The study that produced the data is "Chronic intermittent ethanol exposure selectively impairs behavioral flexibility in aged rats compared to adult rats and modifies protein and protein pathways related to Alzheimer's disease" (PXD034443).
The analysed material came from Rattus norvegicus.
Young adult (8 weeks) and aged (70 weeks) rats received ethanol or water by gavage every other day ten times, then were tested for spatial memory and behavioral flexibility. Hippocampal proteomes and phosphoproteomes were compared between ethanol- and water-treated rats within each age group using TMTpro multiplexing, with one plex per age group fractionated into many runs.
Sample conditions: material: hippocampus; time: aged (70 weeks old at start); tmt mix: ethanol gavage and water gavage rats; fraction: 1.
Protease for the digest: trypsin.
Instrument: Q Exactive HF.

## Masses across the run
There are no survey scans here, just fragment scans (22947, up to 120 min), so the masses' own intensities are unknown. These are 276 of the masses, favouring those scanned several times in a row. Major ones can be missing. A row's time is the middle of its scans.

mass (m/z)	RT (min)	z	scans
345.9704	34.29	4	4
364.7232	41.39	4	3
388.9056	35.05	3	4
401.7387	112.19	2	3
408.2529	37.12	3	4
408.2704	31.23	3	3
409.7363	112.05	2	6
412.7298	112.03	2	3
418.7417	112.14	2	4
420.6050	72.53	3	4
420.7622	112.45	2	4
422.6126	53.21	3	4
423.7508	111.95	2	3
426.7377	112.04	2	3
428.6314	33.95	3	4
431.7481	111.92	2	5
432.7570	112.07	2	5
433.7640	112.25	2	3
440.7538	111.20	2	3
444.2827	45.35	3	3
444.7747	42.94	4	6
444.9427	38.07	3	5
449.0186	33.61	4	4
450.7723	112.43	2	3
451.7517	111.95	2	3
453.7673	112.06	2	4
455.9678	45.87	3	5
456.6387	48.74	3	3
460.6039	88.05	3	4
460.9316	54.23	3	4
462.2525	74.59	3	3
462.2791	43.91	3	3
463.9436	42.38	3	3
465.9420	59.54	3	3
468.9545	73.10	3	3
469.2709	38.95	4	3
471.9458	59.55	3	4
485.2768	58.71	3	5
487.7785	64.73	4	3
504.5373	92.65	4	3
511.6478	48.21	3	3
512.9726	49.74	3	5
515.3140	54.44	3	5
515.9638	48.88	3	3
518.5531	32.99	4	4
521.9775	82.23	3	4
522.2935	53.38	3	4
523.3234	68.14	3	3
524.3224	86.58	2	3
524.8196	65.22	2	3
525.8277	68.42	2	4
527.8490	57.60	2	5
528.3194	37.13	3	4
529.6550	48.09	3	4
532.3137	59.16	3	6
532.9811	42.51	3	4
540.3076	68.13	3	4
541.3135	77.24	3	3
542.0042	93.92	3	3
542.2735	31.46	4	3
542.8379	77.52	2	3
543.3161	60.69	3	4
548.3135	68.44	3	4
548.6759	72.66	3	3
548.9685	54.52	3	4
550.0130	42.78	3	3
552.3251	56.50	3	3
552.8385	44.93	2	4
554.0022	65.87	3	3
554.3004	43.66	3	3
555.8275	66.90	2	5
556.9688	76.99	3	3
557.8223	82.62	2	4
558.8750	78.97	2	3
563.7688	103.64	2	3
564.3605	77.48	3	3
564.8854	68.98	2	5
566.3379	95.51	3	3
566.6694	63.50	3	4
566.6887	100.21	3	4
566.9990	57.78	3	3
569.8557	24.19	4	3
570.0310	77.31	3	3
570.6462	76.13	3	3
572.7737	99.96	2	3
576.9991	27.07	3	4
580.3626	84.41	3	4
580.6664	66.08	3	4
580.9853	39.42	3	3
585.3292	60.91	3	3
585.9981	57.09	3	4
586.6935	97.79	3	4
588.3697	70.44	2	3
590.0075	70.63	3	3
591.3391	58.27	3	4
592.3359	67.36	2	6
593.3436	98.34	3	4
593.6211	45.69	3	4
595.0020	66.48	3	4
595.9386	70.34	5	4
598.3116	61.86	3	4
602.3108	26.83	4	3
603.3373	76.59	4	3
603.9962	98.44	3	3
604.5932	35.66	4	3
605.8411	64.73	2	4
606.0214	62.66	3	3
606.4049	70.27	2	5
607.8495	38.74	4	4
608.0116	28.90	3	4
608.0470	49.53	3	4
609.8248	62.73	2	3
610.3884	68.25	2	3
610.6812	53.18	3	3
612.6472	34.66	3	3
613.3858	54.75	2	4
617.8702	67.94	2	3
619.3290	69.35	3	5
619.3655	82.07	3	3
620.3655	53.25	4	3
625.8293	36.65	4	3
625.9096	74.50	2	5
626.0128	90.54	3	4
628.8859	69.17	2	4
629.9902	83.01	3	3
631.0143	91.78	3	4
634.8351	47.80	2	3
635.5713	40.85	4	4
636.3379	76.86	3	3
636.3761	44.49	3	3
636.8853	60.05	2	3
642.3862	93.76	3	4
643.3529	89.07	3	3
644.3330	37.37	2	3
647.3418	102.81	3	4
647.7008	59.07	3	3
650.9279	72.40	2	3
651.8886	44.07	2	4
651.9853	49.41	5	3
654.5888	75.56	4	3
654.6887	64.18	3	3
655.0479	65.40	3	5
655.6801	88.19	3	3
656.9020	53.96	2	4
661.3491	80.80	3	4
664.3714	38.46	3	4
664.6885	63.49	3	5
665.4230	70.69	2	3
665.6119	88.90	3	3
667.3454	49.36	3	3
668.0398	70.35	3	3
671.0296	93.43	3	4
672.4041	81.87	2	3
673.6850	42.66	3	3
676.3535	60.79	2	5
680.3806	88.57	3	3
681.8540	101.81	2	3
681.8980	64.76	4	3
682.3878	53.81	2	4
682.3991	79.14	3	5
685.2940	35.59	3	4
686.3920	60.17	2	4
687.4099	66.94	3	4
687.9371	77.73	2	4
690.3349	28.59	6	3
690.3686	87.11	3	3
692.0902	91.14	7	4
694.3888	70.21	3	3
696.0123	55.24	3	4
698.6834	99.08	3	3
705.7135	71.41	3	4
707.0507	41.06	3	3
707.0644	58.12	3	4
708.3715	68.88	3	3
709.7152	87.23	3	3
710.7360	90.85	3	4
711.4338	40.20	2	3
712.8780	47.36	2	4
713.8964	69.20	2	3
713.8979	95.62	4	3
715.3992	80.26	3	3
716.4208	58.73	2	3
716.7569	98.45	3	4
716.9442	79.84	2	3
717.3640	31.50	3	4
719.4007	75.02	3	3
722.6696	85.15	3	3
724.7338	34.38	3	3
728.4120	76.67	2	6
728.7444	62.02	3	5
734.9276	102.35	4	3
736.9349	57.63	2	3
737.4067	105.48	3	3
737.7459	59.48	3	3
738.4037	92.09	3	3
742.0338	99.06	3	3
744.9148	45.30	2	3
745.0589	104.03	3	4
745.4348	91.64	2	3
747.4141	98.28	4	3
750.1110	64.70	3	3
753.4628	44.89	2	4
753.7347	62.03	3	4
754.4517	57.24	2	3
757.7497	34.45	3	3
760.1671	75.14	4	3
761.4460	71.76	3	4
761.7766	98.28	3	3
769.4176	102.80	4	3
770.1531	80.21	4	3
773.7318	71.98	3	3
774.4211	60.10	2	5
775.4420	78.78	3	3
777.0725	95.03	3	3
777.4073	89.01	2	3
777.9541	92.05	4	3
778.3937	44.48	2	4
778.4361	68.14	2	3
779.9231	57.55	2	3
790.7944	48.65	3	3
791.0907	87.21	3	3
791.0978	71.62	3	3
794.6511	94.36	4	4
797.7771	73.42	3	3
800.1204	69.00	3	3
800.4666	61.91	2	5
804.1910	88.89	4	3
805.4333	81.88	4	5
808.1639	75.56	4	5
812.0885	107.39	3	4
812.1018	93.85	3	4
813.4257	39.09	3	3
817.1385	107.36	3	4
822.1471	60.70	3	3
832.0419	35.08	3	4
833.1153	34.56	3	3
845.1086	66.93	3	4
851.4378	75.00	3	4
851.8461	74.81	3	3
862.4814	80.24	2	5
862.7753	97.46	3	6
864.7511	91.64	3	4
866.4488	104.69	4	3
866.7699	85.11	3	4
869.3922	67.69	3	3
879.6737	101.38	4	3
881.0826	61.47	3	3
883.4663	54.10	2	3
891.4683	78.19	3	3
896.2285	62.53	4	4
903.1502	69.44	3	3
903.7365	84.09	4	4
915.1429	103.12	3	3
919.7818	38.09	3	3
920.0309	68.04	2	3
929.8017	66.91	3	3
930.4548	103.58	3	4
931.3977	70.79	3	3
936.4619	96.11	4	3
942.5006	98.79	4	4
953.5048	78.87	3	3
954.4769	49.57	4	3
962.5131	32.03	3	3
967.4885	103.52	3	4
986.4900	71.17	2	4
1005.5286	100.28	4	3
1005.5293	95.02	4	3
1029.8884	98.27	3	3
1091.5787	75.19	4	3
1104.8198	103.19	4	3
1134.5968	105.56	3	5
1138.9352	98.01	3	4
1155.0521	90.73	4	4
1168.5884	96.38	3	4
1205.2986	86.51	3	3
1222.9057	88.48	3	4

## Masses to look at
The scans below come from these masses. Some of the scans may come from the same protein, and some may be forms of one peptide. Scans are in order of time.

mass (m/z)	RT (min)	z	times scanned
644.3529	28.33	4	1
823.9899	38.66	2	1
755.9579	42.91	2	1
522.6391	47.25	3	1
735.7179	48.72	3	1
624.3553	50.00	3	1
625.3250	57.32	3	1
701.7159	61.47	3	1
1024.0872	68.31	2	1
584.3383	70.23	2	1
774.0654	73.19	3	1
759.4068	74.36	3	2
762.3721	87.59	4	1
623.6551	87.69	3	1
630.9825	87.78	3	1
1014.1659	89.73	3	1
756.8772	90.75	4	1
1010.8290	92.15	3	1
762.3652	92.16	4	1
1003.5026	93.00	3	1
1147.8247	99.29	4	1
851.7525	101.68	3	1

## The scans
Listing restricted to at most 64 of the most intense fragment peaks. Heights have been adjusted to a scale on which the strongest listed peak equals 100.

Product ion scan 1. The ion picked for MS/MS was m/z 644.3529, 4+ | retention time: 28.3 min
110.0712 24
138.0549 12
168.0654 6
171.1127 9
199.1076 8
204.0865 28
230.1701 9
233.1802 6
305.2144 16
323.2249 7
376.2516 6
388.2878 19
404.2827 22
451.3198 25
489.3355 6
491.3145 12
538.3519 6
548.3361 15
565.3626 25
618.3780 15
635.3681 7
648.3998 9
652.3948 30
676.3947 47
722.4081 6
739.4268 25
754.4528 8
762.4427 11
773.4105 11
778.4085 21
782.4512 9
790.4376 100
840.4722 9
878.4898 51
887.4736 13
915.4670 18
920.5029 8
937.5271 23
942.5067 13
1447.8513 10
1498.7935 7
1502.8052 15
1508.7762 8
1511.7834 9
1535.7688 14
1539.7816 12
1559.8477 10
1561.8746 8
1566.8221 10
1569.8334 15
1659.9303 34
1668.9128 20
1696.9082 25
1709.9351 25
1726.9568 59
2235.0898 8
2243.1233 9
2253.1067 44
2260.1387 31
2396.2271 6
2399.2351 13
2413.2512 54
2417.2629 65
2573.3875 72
Annotated peaks:
y1+: 451.3198
y2+: 538.3519
y3+: 652.3948
y5+: 878.4898
y7+: 1447.8513
y9+: 1659.9303
b1+: 376.2516
b2+: 489.3355
b3+: 618.3780
b4+: 778.4085
b5+: 915.4670
b8+: 1559.8477
b9+: 1696.9082
y3-NH3+: 635.3681
a5+: 887.4736
a9+: 1668.9128
int. HPDK(+304.21): 782.4512
imm H: 110.0712
tag ion: 305.2144
Proposed peptide: (+304.21)-ALEC(+57.02)HPDK(+304.21)HPENSK(+304.21)
Probability: 0.99
From: DnaJ homolog subfamily C member 12 (Dnajc12, Q925T0)

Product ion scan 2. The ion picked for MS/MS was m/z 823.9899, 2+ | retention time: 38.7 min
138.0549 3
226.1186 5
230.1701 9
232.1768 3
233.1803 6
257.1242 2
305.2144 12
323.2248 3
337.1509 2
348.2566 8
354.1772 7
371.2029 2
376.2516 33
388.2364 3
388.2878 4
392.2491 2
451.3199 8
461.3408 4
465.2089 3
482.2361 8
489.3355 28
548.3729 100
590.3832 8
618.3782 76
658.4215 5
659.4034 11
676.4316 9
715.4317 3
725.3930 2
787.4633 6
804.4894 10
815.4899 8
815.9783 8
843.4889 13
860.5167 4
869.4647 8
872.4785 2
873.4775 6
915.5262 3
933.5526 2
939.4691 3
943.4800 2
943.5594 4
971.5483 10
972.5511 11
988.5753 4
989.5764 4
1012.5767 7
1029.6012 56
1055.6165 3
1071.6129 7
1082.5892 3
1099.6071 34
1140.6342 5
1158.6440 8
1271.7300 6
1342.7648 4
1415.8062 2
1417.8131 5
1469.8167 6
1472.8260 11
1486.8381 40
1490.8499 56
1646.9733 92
Annotated peaks:
y1+: 451.3199
y2+: 548.3729
y3+: 676.4316
y4+: 804.4894
y6+: 1029.6012
y7+: 1158.6440
y8+: 1271.7300
b1+: 376.2516
b2+: 489.3355
b3+: 618.3782
b4+: 715.4317
b5+: 843.4889
b6+: 971.5483
b7+: 1099.6071
y3-H2O+: 658.4215
y3-NH3+: 659.4034
y4-NH3+: 787.4633
y5-NH3+: 915.5262
y6-NH3+: 1012.5767
y7-H2O+: 1140.6342
b7-NH3+: 1082.5892
a1+: 348.2566
a2+: 461.3408
a3+: 590.3832
a5+: 815.4899
a6+: 943.5594
a7+: 1071.6129
prec+: 1646.9733
int. PQ: 226.1186
int. QQ: 257.1242
int. PQQ: 354.1772
int. PQQQ: 482.2361
tag ion: 305.2144
b6+ isotope: 972.5511
Proposed peptide: (+304.21)-AIEPQQQPK(+304.21)
Probability: 0.99
From: NADH dehydrogenase [ubiquinone] 1 alpha subcomplex assembly factor 4 (Ndufaf4, Q9NQR8)

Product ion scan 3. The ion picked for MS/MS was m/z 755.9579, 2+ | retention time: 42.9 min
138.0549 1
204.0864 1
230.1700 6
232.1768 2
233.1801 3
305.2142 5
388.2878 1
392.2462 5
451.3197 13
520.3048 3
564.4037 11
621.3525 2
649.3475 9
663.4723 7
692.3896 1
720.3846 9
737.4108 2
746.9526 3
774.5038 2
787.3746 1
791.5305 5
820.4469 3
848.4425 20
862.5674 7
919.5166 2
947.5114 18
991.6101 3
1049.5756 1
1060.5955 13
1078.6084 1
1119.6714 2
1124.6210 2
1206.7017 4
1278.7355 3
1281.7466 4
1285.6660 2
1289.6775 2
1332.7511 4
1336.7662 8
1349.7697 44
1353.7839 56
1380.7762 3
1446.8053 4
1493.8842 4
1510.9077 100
Annotated peaks:
y1+: 451.3197
y2+: 564.4037
y3+: 663.4723
y4+: 791.5305
y5+: 862.5674
y6+: 991.6101
y7+: 1119.6714
b1+: 392.2462
b2+: 520.3048
b3+: 649.3475
b4+: 720.3846
b5+: 848.4425
b6+: 947.5114
b7+: 1060.5955
y4-NH3+: 774.5038
a3+: 621.3525
a4+: 692.3896
a5+: 820.4469
a6+: 919.5166
prec-H2O++: 746.9526
prec+: 1510.9077
tag ion: 305.2142
Proposed peptide: (+304.21)-SQEAQVLK(+304.21)
Probability: 0.99
From: Stathmin-2 (Stmn2, P21818)

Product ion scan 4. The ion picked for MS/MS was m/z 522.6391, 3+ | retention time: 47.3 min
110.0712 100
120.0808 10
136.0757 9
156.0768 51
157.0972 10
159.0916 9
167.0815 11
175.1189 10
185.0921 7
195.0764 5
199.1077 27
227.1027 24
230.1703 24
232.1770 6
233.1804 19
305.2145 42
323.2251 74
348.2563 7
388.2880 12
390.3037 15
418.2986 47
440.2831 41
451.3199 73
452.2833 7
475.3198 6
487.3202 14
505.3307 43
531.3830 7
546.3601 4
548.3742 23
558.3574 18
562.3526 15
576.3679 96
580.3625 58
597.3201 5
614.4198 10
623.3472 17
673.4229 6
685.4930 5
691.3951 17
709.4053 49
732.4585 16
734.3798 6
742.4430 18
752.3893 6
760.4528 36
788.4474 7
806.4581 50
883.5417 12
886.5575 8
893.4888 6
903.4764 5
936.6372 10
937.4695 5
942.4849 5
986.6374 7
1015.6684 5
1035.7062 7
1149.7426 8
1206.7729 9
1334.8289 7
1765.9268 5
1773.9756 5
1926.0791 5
Annotated peaks:
y1+: 451.3199
y2+: 580.3625
y3+: 709.4053
y4+: 806.4581
y5+: 893.4888
b1+: 418.2986
b2+: 505.3307
b3+: 576.3679
b4+: 673.4229
b5+: 760.4528
y2-H2O+: 562.3526
y3-H2O+: 691.3951
y4-H2O+: 788.4474
b2-H2O+: 487.3202
b3-H2O+: 558.3574
b5-H2O+: 742.4430
a1+: 390.3037
a3+: 548.3742
a5+: 732.4585
int. PS-CO: 157.0972
int. PS-H2O: 167.0815
int. PS: 185.0921
int. PE-CO: 199.1077
int. PE: 227.1027
tag ion: 305.2145
Proposed peptide: (+304.21)-ISAPSPEEK(+304.21)
Probability: 0.99
From: Cytohesin-3 (Cyth3, P97696)

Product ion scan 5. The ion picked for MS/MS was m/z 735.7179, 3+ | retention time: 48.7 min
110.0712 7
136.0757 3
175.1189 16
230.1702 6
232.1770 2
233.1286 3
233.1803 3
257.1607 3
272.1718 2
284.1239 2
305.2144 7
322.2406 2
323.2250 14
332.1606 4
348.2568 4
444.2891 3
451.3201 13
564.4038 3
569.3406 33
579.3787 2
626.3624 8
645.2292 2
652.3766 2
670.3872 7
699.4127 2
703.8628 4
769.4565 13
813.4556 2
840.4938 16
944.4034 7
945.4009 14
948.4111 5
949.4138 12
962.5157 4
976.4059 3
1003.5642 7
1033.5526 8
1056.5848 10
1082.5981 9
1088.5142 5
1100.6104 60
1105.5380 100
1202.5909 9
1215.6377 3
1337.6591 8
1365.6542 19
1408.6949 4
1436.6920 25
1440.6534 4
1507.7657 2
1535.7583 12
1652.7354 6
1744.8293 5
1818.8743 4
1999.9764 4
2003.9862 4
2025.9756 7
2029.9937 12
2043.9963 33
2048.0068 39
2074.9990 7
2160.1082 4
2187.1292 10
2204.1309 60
Annotated peaks:
y1+: 175.1189
y5+: 569.3406
y6+: 670.3872
y7+: 769.4565
y8+: 840.4938
y9+: 1003.5642
y10+: 1100.6104
y11+: 1215.6377
y16+: 1744.8293
b7+: 1105.5380
b8+: 1202.5909
b9+: 1365.6542
b10+: 1436.6920
b11+: 1535.7583
b14+: 1818.8743
y2-NH3+: 257.1607
y6-H2O+: 652.3766
y10-H2O+: 1082.5981
b4-NH3+: 699.4127
b5-NH3+: 813.4556
b7-NH3+: 1088.5142
a9+: 1337.6591
a10+: 1408.6949
a11+: 1507.7657
int. TE(-18.01)A: 284.1239
int. PYA: 332.1606
int. PSANC(+57.02)D: 645.2292
imm Y: 136.0757
tag ion: 305.2144
Proposed peptide: (+304.21)-RPSANC(+57.02)DPYAVTE(-18.01)AIVR
Probability: 0.65
Could also be: (+304.21)-RPSANC(+57.02)DPYAVT(-18.01)EAIVR (prob. 0.20)
From: Glutamine synthetase (Glul, P09606)

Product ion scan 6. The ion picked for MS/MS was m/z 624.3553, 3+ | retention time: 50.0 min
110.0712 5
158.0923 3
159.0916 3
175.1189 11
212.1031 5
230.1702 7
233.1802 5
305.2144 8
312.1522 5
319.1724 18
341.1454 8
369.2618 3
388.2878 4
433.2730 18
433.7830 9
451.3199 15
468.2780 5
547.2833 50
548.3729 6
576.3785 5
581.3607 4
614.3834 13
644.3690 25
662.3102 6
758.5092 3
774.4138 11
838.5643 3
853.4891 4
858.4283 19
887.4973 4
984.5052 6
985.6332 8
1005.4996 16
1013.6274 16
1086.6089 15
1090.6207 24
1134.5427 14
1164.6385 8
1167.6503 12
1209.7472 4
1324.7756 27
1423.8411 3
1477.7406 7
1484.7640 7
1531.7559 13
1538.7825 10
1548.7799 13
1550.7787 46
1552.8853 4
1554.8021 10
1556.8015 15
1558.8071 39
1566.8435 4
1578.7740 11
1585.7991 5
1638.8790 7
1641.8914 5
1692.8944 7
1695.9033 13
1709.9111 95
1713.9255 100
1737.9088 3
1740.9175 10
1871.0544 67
Annotated peaks:
y1+: 175.1189
y3+: 319.1724
y5+: 547.2833
y6+: 662.3102
y8+: 858.4283
y9+: 1005.4996
y10+: 1134.5427
b1++: 369.2618
b2++: 433.7830
b3+: 1013.6274
b5+: 1209.7472
b6+: 1324.7756
b7+: 1423.8411
b8+: 1552.8853
y1-NH3+: 158.0923
a2+: 838.5643
a3+: 985.6332
prec+: 1871.0544
tag ion: 305.2144
Proposed peptide: (+304.21)-K(+304.21)EFPVDVEGSR
Probability: 0.99
From: Kalirin (Kalrn, P97924)

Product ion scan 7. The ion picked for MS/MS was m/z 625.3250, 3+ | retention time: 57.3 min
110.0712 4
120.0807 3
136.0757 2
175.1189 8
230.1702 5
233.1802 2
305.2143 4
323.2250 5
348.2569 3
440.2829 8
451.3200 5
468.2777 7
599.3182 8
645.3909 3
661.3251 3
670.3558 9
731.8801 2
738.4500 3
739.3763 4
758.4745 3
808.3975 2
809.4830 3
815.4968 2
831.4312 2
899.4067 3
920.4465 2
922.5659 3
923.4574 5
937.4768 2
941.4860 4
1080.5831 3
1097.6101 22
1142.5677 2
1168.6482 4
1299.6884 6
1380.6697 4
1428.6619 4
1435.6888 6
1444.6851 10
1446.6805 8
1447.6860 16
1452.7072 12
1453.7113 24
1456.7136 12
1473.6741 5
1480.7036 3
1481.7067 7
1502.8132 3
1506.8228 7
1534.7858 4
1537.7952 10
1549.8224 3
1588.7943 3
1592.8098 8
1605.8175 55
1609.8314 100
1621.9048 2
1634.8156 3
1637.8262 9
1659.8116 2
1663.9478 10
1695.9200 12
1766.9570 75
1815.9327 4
Annotated peaks: none
Proposed peptide: none found

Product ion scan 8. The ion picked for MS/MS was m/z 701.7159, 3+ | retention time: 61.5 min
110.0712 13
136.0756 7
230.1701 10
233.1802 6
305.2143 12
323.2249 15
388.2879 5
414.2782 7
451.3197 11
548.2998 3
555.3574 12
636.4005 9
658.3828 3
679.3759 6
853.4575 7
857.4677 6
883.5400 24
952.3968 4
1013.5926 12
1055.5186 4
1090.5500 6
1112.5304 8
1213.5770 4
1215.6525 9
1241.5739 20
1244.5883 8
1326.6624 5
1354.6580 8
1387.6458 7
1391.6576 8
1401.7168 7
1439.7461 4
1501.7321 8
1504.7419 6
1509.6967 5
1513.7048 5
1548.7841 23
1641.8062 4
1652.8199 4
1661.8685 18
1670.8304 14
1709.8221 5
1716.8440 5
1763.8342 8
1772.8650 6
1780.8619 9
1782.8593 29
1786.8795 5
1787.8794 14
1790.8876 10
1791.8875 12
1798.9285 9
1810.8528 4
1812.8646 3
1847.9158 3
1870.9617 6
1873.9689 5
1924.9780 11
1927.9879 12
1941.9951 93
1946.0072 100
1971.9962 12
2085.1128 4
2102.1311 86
Annotated peaks:
y1+: 451.3197
y3+: 636.4005
y6+: 1013.5926
y8+: 1215.6525
y10+: 1401.7168
y11+: 1548.7841
y12+: 1661.8685
b2+: 555.3574
b7+: 1090.5500
b8+: 1241.5739
b9+: 1354.6580
b12+: 1652.8199
a1+: 414.2782
a8+: 1213.5770
a9+: 1326.6624
imm H: 110.0712
tag ion: 305.2143
Proposed peptide: (+304.21)-HIFGESDELIGQK(+304.21) and a sodium ion in place of a proton (+21.982 Da), position not fixed by the fragments
Probability: 0.90
From: Triosephosphate isomerase (Tpi1, P48500)

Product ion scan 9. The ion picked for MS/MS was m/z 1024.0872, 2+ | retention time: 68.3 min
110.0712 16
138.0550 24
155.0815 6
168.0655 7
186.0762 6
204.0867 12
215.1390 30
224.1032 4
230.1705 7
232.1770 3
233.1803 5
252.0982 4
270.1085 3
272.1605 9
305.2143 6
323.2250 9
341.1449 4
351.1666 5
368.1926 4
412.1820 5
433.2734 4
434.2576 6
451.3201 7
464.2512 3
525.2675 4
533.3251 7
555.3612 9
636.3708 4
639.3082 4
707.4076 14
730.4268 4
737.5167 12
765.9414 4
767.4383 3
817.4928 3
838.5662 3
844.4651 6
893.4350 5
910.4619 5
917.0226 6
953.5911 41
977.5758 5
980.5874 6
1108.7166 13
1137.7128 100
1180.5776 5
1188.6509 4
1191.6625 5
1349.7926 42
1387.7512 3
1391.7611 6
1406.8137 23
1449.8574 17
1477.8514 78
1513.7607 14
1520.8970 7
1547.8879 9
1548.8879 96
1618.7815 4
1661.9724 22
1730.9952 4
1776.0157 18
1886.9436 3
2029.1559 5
Annotated peaks:
y2+: 215.1390
y3+: 272.1605
y10+: 910.4619
b1+: 737.5167
b2+: 838.5662
b3+: 953.5911
b5+: 1137.7128
b7+: 1349.7926
b8+: 1406.8137
b9+: 1477.8514
b10+: 1548.8879
b11+: 1661.9724
b12+: 1776.0157
b13++: 917.0226
y4-H2O+: 368.1926
y10-NH3+: 893.4350
b9-H2O++: 730.4268
b10-H2O++: 765.9414
a9+: 1449.8574
a10+: 1520.8970
int. GP: 155.0815
int. PDG: 270.1085
int. PDGA: 341.1449
int. PDGAA: 412.1820
int. PDGAAL: 525.2675
tag ion: 305.2143
Proposed peptide: (+304.21)-K(+304.21)TDALPDGAALNGPV
Probability: 0.99
From: Protein phosphatase 6, regulatory subunit 2 (Ppp6r2, A0A0G2JV49)

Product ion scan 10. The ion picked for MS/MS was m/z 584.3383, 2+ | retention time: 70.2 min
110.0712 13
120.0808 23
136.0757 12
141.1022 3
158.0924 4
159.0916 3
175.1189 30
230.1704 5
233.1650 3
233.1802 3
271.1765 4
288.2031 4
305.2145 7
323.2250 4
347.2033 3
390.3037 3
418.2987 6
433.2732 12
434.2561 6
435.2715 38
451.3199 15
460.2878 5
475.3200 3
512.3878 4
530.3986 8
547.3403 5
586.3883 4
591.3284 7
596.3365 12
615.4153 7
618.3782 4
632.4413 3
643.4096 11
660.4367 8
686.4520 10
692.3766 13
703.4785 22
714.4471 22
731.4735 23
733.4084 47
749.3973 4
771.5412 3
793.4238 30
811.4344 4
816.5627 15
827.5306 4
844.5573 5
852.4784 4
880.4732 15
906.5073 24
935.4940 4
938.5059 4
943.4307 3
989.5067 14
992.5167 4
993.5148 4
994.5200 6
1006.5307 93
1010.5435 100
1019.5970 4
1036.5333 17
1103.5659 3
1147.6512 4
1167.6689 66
Annotated peaks:
y1+: 175.1189
y2+: 288.2031
y3+: 435.2715
b1+: 434.2561
b2+: 547.3403
b3+: 618.3782
b4+: 733.4084
b5+: 880.4732
y1-NH3+: 158.0924
y2-NH3+: 271.1765
a5+: 852.4784
prec+: 1167.6689
imm F: 120.0808
tag ion: 305.2145
Proposed peptide: (+304.21)-ELADFIR
Probability: 0.99
From: FCH and mu domain containing endocytic adaptor 1 (Fcho1, D3ZIM5)

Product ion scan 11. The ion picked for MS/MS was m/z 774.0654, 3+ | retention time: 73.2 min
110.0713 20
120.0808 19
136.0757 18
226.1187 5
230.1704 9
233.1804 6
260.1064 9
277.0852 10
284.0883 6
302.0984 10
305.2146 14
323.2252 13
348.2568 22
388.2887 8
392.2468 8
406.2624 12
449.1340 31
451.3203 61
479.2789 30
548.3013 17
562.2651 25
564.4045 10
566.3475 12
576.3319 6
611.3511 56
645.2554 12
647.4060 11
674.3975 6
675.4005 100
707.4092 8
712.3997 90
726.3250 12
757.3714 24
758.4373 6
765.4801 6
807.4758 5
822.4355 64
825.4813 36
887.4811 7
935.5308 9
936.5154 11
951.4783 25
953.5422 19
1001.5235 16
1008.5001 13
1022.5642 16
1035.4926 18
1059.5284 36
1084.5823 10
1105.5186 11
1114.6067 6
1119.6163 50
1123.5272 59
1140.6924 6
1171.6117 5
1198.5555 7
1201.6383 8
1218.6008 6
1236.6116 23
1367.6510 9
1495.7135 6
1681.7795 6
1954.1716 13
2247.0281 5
Annotated peaks:
y1+: 451.3203
y2+: 611.3511
y3+: 712.3997
y4+: 825.4813
y5+: 953.5422
y6+: 1084.5823
b1+: 392.2468
b2+: 479.2789
b3+: 576.3319
b4+: 675.4005
b5+: 822.4355
b6+: 951.4783
b7+: 1008.5001
b8+: 1123.5272
b9+: 1236.6116
b10+: 1367.6510
b11+: 1495.7135
y4-H2O+: 807.4758
y5-H2O+: 935.5308
y5-NH3+: 936.5154
b5-CH4SO+: 758.4373
b6-CH4SO+: 887.4811
b8-CH4SO+: 1059.5284
b8-H2O+: 1105.5186
b9-H2O+: 1218.6008
a4+: 647.4060
int. MQ: 260.1064
int. M(+15.99)E: 277.0852
int. EGD-H2O: 284.0883
int. EGD: 302.0984
int. M(+15.99)EGD: 449.1340
int. PVM(+15.99)EGD: 645.2554
tag ion: 305.2146
Proposed peptide: (+304.21)-SSPVM(+15.99)EGDLMQLTC(+57.02)K(+304.21)
Probability: 0.99
From: Cell adhesion molecule 2 (Cadm2, Q1WIM2)

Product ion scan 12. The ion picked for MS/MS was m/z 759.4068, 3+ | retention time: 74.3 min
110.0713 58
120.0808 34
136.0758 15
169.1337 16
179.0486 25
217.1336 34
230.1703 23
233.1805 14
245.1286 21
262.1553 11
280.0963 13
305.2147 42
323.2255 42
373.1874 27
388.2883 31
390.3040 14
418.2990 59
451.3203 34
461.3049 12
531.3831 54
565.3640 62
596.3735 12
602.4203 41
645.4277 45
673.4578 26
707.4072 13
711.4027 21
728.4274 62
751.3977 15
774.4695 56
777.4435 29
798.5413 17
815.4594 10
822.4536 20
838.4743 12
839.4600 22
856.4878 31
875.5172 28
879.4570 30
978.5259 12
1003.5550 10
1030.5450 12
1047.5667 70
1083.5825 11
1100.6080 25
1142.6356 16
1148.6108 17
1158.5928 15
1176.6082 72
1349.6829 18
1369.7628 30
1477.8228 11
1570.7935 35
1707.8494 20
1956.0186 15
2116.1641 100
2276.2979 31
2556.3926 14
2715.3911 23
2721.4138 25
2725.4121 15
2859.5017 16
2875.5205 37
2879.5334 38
Annotated peaks:
y2+: 565.3640
y3+: 728.4274
y4+: 856.4878
y5+: 1003.5550
y6+: 1100.6080
b1+: 418.2990
b2+: 531.3831
b3+: 645.4277
b4+: 774.4695
b5+: 875.5172
b7+: 1047.5667
b8+: 1176.6082
y3-NH3+: 711.4027
y4-H2O+: 838.4743
y4-NH3+: 839.4600
y6-NH3+: 1083.5825
b7-NH3+: 1030.5450
b8-H2O+: 1158.5928
a1+: 390.3040
a8+: 1148.6108
int. PFQ: 373.1874
imm F: 120.0808
imm Y: 136.0758
tag ion: 305.2147
Proposed peptide: (+304.21)-LLNETGDEPFQYK(+304.21)N
Probability: 0.99
From: Glutamine synthetase (Glul, P09606)

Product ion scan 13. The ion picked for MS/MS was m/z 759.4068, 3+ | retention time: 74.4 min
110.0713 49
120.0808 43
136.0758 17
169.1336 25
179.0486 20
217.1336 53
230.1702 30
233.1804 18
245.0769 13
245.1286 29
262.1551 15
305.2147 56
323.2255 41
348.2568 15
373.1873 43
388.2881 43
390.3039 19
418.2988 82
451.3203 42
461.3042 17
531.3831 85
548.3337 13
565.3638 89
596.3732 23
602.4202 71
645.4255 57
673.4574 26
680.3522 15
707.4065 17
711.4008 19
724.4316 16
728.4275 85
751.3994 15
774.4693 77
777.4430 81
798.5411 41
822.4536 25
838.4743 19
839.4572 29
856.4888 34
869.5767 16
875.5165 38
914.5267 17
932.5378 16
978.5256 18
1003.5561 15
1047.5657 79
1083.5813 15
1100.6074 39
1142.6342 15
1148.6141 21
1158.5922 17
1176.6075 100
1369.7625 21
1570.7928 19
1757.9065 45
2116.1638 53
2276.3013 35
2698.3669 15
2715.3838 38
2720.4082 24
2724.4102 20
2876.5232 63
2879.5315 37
The same precursor as scan 12 and at about the same time. Shared peaks include scan 12's b5+, b7+, b8+, y2+, y3+, y4+, y5+ and y6+.
Annotated peaks:
y2+: 565.3638
y3+: 728.4275
y4+: 856.4888
y5+: 1003.5561
y6+: 1100.6074
b1+: 418.2988
b2+: 531.3831
b3+: 645.4255
b4+: 774.4693
b5+: 875.5165
b6+: 932.5378
b7+: 1047.5657
b8+: 1176.6075
y2-NH3+: 548.3337
y3-NH3+: 711.4008
y4-H2O+: 838.4743
y4-NH3+: 839.4572
y6-NH3+: 1083.5813
b6-H2O+: 914.5267
b8-H2O+: 1158.5922
a1+: 390.3039
a8+: 1148.6141
int. PF-CO: 217.1336
int. DE: 245.0769
int. PF: 245.1286
int. PFQ: 373.1873
int. YK(+304.21): 596.3732
int. QYK(+304.21): 724.4316
imm F: 120.0808
imm Y: 136.0758
tag ion: 305.2147
Proposed peptide: (+304.21)-LLNETGDEPFQYK(+304.21)N
Probability: 0.99
From: Glutamine synthetase (Glul, P09606)

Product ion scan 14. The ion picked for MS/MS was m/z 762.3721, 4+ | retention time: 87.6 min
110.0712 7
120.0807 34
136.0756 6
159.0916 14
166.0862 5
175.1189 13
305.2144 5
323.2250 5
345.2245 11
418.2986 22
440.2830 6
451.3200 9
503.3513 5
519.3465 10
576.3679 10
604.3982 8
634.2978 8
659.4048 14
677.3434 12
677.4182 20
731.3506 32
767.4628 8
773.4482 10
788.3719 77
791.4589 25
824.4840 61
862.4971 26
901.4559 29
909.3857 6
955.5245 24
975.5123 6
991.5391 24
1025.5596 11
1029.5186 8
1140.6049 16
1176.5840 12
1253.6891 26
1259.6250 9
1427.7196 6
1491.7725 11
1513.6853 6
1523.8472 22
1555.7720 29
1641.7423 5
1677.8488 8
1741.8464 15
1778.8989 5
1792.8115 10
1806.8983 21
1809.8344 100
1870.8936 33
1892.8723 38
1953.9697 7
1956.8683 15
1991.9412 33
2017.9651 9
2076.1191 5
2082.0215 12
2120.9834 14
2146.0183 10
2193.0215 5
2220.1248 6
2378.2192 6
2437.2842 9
Annotated peaks:
y1+: 175.1189
y3+: 345.2245
y5+: 634.2978
y6+: 731.3506
y7+: 788.3719
y8+: 901.4559
y9+: 1029.5186
y10+: 1176.5840
y12+: 1513.6853
y13+: 1641.7423
y15+: 1809.8344
y16+: 1956.8683
b1+: 418.2986
b2+: 519.3465
b3+: 576.3679
b4+: 677.4182
b5+: 791.4589
b6+: 862.4971
b7+: 991.5391
b14+: 1870.8936
b15+: 2017.9651
b16+: 2146.0183
y15-NH3+: 1792.8115
y16-CH4SO+: 1892.8723
y17-CH4SO+: 1991.9412
y18-CH4SO+: 2120.9834
b4-H2O+: 659.4048
b5-H2O+: 773.4482
b14-CH4SO+: 1806.8983
b15-CH4SO+: 1953.9697
b16-CH4SO+: 2082.0215
imm F: 120.0807
imm W: 159.0916
tag ion: 305.2144
Proposed peptide: (+304.21)-ITGTNAEVM(+15.99)PAQWEFQIGPC(+57.02)EGIR + a sodium ion in place of a proton (+21.982 Da) (site open)
Probability: 0.90
From: Glutamine synthetase (Glul, P09606)

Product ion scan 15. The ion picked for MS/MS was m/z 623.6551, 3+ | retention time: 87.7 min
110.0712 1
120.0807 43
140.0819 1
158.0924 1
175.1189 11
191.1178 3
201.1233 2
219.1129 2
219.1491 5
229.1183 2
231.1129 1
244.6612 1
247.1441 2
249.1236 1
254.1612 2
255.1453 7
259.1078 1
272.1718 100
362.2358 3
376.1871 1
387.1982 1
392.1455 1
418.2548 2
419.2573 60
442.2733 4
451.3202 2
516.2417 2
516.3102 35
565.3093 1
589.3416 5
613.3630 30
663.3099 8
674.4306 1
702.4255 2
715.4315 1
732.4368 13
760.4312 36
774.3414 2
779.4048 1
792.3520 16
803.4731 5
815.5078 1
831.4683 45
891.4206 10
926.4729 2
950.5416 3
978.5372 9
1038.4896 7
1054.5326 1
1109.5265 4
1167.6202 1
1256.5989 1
Annotated peaks:
y1+: 175.1189
y2+: 272.1718
y3+: 387.1982
y4+: 516.2417
y5+: 663.3099
y6+: 792.3520
y7+: 891.4206
y8+: 1038.4896
y9+: 1109.5265
y10+: 1256.5989
b1+: 362.2358
b2+: 419.2573
b3+: 516.3102
b4+: 613.3630
b5+: 760.4312
b6+: 831.4683
b7+: 978.5372
y1-NH3+: 158.0924
y2-H2O+: 254.1612
y2-NH3+: 255.1453
y6-H2O+: 774.3414
a5+: 732.4368
a6+: 803.4731
a7+: 950.5416
int. FA-CO: 191.1178
int. VE-CO: 201.1233
int. FA: 219.1129
int. FV-CO: 219.1491
int. VE: 229.1183
int. FV: 247.1441
int. FVE: 376.1871
int. FED: 392.1455
imm F: 120.0807
Proposed peptide: (+304.21)-GGPPFAFVEFEDPR
Probability: 0.99
From: Serine/arginine-rich splicing factor 1 (Srsf1, A0A8I6GMR8)

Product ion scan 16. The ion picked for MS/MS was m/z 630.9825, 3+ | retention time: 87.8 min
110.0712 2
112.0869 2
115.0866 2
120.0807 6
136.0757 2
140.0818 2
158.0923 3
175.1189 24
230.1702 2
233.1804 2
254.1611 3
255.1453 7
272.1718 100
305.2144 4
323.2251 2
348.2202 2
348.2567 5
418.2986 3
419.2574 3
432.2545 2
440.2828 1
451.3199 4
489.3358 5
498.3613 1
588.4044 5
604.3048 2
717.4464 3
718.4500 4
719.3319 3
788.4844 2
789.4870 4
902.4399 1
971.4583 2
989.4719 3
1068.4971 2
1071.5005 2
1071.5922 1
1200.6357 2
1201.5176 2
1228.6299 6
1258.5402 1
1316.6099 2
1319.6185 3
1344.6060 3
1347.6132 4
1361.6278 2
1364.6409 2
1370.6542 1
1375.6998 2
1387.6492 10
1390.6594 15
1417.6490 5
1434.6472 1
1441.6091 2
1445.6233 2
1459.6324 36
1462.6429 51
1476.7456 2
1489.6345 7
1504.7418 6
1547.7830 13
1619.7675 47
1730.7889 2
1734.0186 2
Annotated peaks:
y1+: 175.1189
y2+: 272.1718
b2+: 419.2574
b9+: 1228.6299
b10+: 1375.6998
b11+: 1504.7418
b12+: 1619.7675
y1-NH3+: 158.0923
y2-H2O+: 254.1611
y2-NH3+: 255.1453
a9+: 1200.6357
a11+: 1476.7456
imm R-NH3: 112.0869
imm F: 120.0807
tag ion: 305.2144
Proposed peptide: (+304.21)-GGPPFAFVEFEDPR + a sodium ion in place of a proton (+21.982 Da) (site open)
Probability: 0.35
From: Serine/arginine-rich splicing factor 1 (Srsf1, A0A8I6GMR8), if the peptide is right

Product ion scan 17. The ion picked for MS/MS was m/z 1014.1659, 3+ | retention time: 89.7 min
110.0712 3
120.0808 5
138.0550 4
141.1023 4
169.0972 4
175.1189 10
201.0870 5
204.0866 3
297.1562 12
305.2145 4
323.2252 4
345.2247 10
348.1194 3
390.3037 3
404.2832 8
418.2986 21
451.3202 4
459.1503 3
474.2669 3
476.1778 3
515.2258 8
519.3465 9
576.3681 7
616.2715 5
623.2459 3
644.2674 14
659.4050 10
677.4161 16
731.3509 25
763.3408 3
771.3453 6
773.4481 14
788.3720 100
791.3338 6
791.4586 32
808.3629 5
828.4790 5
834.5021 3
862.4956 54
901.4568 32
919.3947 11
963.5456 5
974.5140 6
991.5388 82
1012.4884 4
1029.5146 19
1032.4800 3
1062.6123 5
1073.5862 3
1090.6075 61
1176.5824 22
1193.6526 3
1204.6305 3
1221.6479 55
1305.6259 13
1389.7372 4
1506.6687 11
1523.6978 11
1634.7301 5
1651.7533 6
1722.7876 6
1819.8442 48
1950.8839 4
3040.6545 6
Compared with scan 14, the neutral mass is about 5.98 Da lighter. The peaks in common include that scan's b7+, y1+, y3+, y6+, y7+, y8+, y9+ and y10+. Shifted by that mass: that scan's y16+ to 1950.8839.
Annotated peaks:
y1+: 175.1189
y3+: 345.2247
y4+: 474.2669
y6+: 731.3509
y7+: 788.3720
y8+: 901.4568
y9+: 1029.5146
y10+: 1176.5824
y11+: 1305.6259
y12+: 1523.6978
y13+: 1651.7533
y14+: 1722.7876
y15+: 1819.8442
y16+: 1950.8839
b1+: 418.2986
b2+: 519.3465
b3+: 576.3681
b4+: 677.4161
b5+: 791.4586
b6+: 862.4956
b7+: 991.5388
b8+: 1090.6075
b9+: 1221.6479
b11+: 1389.7372
y7-NH3+: 771.3453
y9-NH3+: 1012.4884
y12-NH3+: 1506.6687
y13-NH3+: 1634.7301
b4-H2O+: 659.4050
b5-H2O+: 773.4481
b7-NH3+: 974.5140
b8-NH3+: 1073.5862
b9-NH3+: 1204.6305
a1+: 390.3037
a6+: 834.5021
a7+: 963.5456
a8+: 1062.6123
a9+: 1193.6526
int. PA-CO: 141.1023
int. PA: 169.0972
int. AE: 201.0870
int. PAQ: 297.1562
int. W(+31.99)E: 348.1194
int. QW(+31.99)E: 476.1778
int. PAQW(+31.99): 515.2258
int. QW(+31.99)EF: 623.2459
int. PAQW(+31.99)E: 644.2674
int. PAQW(+31.99)EF: 791.3338
imm F: 120.0808
tag ion: 305.2145
Proposed peptide: (+304.21)-ITGTNAEVMPAQW(+31.99)EFQIGPC(+57.02)EGIR
Probability: 0.90
From: Glutamine synthetase (Glul, P09606)

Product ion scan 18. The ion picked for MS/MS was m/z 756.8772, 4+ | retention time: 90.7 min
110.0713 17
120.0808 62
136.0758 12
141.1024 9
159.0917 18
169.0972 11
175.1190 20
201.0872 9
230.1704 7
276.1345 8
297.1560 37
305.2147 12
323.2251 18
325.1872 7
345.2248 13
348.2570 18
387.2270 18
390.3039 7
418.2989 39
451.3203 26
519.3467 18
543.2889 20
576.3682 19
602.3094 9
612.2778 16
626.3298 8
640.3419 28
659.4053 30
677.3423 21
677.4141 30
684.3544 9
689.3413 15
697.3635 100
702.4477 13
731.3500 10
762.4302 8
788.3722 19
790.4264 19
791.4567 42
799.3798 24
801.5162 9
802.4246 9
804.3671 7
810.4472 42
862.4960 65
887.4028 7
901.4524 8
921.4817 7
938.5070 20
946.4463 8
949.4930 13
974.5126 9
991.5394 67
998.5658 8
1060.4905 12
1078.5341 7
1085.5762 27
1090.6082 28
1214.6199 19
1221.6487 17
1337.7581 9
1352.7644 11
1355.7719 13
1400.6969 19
Compared with scan 14, the neutral mass is about 21.98 Da lighter. The peaks in common include that scan's b5+, b6+, b7+, y1+, y3+, y6+, y7+ and y8+.
Annotated peaks:
y1+: 175.1190
y3+: 345.2248
y6+: 731.3500
y7+: 788.3722
y8+: 901.4524
b1+: 418.2989
b2+: 519.3467
b3+: 576.3682
b4+: 677.4141
b5+: 791.4567
b6+: 862.4960
b7+: 991.5394
b8+: 1090.6082
b4-H2O+: 659.4053
b7-NH3+: 974.5126
a1+: 390.3039
int. PAQ: 297.1560
int. PAQWE: 612.2778
imm F: 120.0808
imm W: 159.0917
tag ion: 305.2147
Proposed peptide: (+304.21)-ITGTNAEVM(+15.99)PAQWEFQIGPC(+57.02)EGIR
Probability: 0.95
From: Glutamine synthetase (Glul, P09606)

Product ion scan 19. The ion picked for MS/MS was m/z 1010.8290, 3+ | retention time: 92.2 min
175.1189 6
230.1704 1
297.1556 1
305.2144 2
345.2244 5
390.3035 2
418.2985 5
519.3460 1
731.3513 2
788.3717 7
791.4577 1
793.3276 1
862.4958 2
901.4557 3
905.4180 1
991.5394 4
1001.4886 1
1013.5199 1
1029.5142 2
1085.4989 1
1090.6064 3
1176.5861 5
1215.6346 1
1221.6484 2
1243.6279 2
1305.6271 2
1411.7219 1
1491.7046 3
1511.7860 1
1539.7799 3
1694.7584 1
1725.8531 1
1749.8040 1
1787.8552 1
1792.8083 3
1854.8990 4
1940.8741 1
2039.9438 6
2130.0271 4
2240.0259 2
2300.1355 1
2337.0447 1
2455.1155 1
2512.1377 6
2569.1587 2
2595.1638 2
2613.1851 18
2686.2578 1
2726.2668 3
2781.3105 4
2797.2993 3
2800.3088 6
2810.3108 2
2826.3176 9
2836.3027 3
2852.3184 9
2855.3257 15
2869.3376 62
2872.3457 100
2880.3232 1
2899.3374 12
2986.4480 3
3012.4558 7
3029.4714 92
Annotated peaks: none
Proposed peptide: no reliable match

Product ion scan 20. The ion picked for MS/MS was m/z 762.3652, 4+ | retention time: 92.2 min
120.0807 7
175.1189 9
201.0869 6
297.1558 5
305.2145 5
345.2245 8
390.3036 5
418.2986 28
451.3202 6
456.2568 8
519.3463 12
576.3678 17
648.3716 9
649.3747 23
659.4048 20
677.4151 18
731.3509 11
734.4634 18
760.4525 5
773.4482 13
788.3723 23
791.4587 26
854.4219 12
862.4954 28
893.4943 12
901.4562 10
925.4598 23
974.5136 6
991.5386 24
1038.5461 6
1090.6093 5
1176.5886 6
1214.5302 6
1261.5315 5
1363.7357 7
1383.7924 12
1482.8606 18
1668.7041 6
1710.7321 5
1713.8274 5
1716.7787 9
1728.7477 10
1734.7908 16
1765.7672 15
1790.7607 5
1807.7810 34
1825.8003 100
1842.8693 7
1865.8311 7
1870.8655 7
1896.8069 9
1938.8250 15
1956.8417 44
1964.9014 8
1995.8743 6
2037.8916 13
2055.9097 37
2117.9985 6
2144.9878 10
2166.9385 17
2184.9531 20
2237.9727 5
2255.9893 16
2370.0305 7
Relative to scan 17, this peptide measures about 5.96 Da heavier. The peaks in common include that scan's b7+, b8+, y1+, y3+, y6+, y7+, y8+ and y10+. Shifted by that mass: scan 17's y14+ to 1728.7477, y15+ to 1825.8003, y16+ to 1956.8417.
Annotated peaks:
y1+: 175.1189
y3+: 345.2245
y6+: 731.3509
y7+: 788.3723
y8+: 901.4562
y10+: 1176.5886
y14+: 1728.7477
y15+: 1825.8003
y16+: 1956.8417
y17+: 2055.9097
y18+: 2184.9531
y19+: 2255.9893
y20+: 2370.0305
b1+: 418.2986
b2+: 519.3463
b3+: 576.3678
b4+: 677.4151
b5+: 791.4587
b6+: 862.4954
b7+: 991.5386
b8+: 1090.6093
b14+: 1870.8655
y4-H2O+: 456.2568
y14-H2O+: 1710.7321
y15-H2O+: 1807.7810
y16-H2O+: 1938.8250
y17-H2O+: 2037.8916
y18-H2O+: 2166.9385
y19-H2O+: 2237.9727
b4-H2O+: 659.4048
b5-H2O+: 773.4482
b7-NH3+: 974.5136
a1+: 390.3036
a14+: 1842.8693
int. AE: 201.0869
int. PAQ: 297.1558
imm F: 120.0807
tag ion: 305.2145
Proposed peptide: (+304.21)-ITGTNAEVMPAQWEFQIGPC(+57.02)EGIR, carrying a calcium ion in place of two protons (+37.947 Da) at an undetermined site
Probability: 0.90
From: Glutamine synthetase (Glul, P09606)

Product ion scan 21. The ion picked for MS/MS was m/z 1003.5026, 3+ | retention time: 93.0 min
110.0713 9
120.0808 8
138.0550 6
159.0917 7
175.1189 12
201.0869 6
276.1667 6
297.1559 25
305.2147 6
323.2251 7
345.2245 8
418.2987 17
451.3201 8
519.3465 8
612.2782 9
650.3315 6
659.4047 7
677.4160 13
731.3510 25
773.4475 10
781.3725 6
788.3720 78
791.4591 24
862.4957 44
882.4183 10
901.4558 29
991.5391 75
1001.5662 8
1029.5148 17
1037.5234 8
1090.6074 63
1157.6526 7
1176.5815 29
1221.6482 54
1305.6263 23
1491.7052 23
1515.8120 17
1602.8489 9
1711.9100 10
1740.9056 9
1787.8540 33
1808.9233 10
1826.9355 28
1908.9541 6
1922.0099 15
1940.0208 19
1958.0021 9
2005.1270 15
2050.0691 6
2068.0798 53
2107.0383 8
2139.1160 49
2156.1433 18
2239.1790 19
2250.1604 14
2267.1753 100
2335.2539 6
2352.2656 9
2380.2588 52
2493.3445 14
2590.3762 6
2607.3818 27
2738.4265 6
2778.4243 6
Relative to scan 18, the neutral mass is about 15.99 Da lighter. Recurring here: scan 18's b6+, b7+, b8+, y1+, y3+, y6+, y7+ and y8+.
Annotated peaks:
y1+: 175.1189
y3+: 345.2245
y6+: 731.3510
y7+: 788.3720
y8+: 901.4558
y9+: 1029.5148
y10+: 1176.5815
y11+: 1305.6263
y12+: 1491.7052
y15+: 1787.8540
b1+: 418.2987
b2+: 519.3465
b4+: 677.4160
b5+: 791.4591
b6+: 862.4957
b7+: 991.5391
b8+: 1090.6074
b9+: 1221.6482
b4-H2O+: 659.4047
b5-H2O+: 773.4475
int. AE: 201.0869
int. PAQ: 297.1559
int. PAQWE: 612.2782
imm F: 120.0808
imm W: 159.0917
tag ion: 305.2147
Proposed peptide: (+304.21)-ITGTNAEVMPAQWEFQIGPC(+57.02)EGIR
Probability: 0.99
From: Glutamine synthetase (Glul, P09606)

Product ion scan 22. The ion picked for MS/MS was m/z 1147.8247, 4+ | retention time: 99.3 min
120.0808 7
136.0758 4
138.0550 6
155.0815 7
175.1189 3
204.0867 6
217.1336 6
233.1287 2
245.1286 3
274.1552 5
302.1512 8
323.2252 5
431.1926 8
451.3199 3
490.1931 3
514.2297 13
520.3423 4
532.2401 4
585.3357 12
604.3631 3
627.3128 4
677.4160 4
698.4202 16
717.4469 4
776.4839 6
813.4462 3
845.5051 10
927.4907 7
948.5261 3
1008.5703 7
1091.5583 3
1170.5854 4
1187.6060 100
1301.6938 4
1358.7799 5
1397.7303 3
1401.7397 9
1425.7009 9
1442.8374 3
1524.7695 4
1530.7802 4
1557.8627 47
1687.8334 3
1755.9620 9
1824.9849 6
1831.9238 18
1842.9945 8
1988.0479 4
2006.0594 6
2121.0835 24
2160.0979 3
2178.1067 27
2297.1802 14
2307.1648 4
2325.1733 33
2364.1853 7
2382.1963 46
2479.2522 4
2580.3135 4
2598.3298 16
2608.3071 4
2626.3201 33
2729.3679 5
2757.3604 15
Annotated peaks: none
Proposed peptide: no peptide assigned

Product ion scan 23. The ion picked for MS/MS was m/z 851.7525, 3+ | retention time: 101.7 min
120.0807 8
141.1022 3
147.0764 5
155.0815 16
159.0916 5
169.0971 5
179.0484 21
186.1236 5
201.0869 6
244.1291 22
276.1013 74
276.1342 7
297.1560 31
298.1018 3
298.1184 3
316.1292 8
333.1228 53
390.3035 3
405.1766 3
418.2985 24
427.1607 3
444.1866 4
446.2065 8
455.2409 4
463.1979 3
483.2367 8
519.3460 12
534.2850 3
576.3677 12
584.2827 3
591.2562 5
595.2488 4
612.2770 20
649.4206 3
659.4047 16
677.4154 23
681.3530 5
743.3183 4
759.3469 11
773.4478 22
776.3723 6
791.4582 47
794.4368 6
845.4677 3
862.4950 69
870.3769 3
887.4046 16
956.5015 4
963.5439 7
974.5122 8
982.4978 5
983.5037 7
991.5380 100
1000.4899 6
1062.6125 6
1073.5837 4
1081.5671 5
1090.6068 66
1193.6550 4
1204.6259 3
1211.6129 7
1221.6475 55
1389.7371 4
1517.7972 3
Compared with scan 21, the neutral mass is about 455.25 Da lighter. Recurring here: scan 21's b1+, b2+, b4+, b5+, b6+, b7+, b8+ and b9+. Shifted by that mass: that scan's y6+ to 276.1013 (y2+ here), y7+ to 333.1228 (y3+ here), y8+ to 446.2065 (y4+ here).
Annotated peaks:
y1+: 179.0484
y2+: 276.1013
y3+: 333.1228
y4+: 446.2065
b1+: 418.2985
b2+: 519.3460
b3+: 576.3677
b4+: 677.4154
b5+: 791.4582
b6+: 862.4950
b7+: 991.5380
b8+: 1090.6068
b9+: 1221.6475
b11+: 1389.7371
b12+: 1517.7972
b4-H2O+: 659.4047
b5-H2O+: 773.4478
b6-NH3+: 845.4677
b7-NH3+: 974.5122
b8-NH3+: 1073.5837
b9-NH3+: 1204.6259
a1+: 390.3035
a4+: 649.4206
a7+: 963.5439
a8+: 1062.6125
a9+: 1193.6550
int. PA-CO: 141.1022
int. GP: 155.0815
int. PA: 169.0971
int. AE: 201.0869
int. FQ: 276.1342
int. PAQ: 297.1560
int. WE-H2O: 298.1184
int. WE: 316.1292
int. EFQ: 405.1766
int. QWE: 444.1866
int. WEF: 463.1979
int. PAQW: 483.2367
int. QWEF: 591.2562
int. PAQWE: 612.2770
int. PAQWEF: 759.3469
imm F: 120.0807
imm W: 159.0916
Proposed peptide: (+304.21)-ITGTNAEVMPAQWEFQIGPC(+57.02)
Probability: 0.99
From: Glutamine synthetase (Glul, P09606)

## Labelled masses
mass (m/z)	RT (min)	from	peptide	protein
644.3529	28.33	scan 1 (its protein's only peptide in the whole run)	(+304.21)-ALEC(+57.02)HPDK(+304.21)HPENSK(+304.21)	Dnajc12 (rests on one peptide)
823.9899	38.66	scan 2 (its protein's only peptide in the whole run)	(+304.21)-AIEPQQQPK(+304.21)	Ndufaf4 (rests on one peptide)
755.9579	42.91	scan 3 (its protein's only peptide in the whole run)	(+304.21)-SQEAQVLK(+304.21)	Stmn2 (rests on one peptide)
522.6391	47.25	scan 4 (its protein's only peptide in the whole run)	(+304.21)-ISAPSPEEK(+304.21)	Cyth3 (rests on one peptide)
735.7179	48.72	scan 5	(+304.21)-RPSANC(+57.02)DPYAVTE(-18.01)AIVR (site uncertain)	Glul
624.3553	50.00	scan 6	(+304.21)-K(+304.21)EFPVDVEGSR	Kalrn
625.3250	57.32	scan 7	unassigned	-
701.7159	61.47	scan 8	(+304.21)-HIFGESDELIGQK(+304.21) and a sodium ion in place of a proton (+21.982 Da), position not fixed by the fragments	Tpi1
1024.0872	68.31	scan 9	(+304.21)-K(+304.21)TDALPDGAALNGPV	Ppp6r2
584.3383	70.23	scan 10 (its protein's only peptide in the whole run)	(+304.21)-ELADFIR	Fcho1 (rests on one peptide)
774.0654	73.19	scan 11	(+304.21)-SSPVM(+15.99)EGDLMQLTC(+57.02)K(+304.21)	Cadm2
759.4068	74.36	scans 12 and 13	(+304.21)-LLNETGDEPFQYK(+304.21)N	Glul
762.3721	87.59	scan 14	(+304.21)-ITGTNAEVM(+15.99)PAQWEFQIGPC(+57.02)EGIR plus a sodium ion in place of a proton (+21.982 Da), site not determined	Glul
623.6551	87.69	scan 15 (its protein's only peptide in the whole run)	(+304.21)-GGPPFAFVEFEDPR	Srsf1 (rests on one peptide)
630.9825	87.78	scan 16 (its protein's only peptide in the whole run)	(+304.21)-GGPPFAFVEFEDPR, carrying a sodium ion in place of a proton (+21.982 Da) at an undetermined site (only a guess)	Srsf1, if the peptide is right (rests on one peptide)
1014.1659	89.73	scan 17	(+304.21)-ITGTNAEVMPAQW(+31.99)EFQIGPC(+57.02)EGIR	Glul
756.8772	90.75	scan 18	(+304.21)-ITGTNAEVM(+15.99)PAQWEFQIGPC(+57.02)EGIR	Glul
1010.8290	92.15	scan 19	unassigned	-
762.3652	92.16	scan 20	(+304.21)-ITGTNAEVMPAQWEFQIGPC(+57.02)EGIR, carrying a calcium ion in place of two protons (+37.947 Da) at an undetermined site	Glul
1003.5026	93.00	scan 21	(+304.21)-ITGTNAEVMPAQWEFQIGPC(+57.02)EGIR	Glul
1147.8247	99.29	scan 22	unassigned	-
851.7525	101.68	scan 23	(+304.21)-ITGTNAEVMPAQWEFQIGPC(+57.02)	Glul

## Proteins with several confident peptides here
- Scans 5, 12, 13, 14, 17, 18, 20, 21 and 23: 4 peptides of Glutamine synthetase (Glul, P09606). These scans cover residues 190-213, 341-357 and 360-373 of its 373 residues.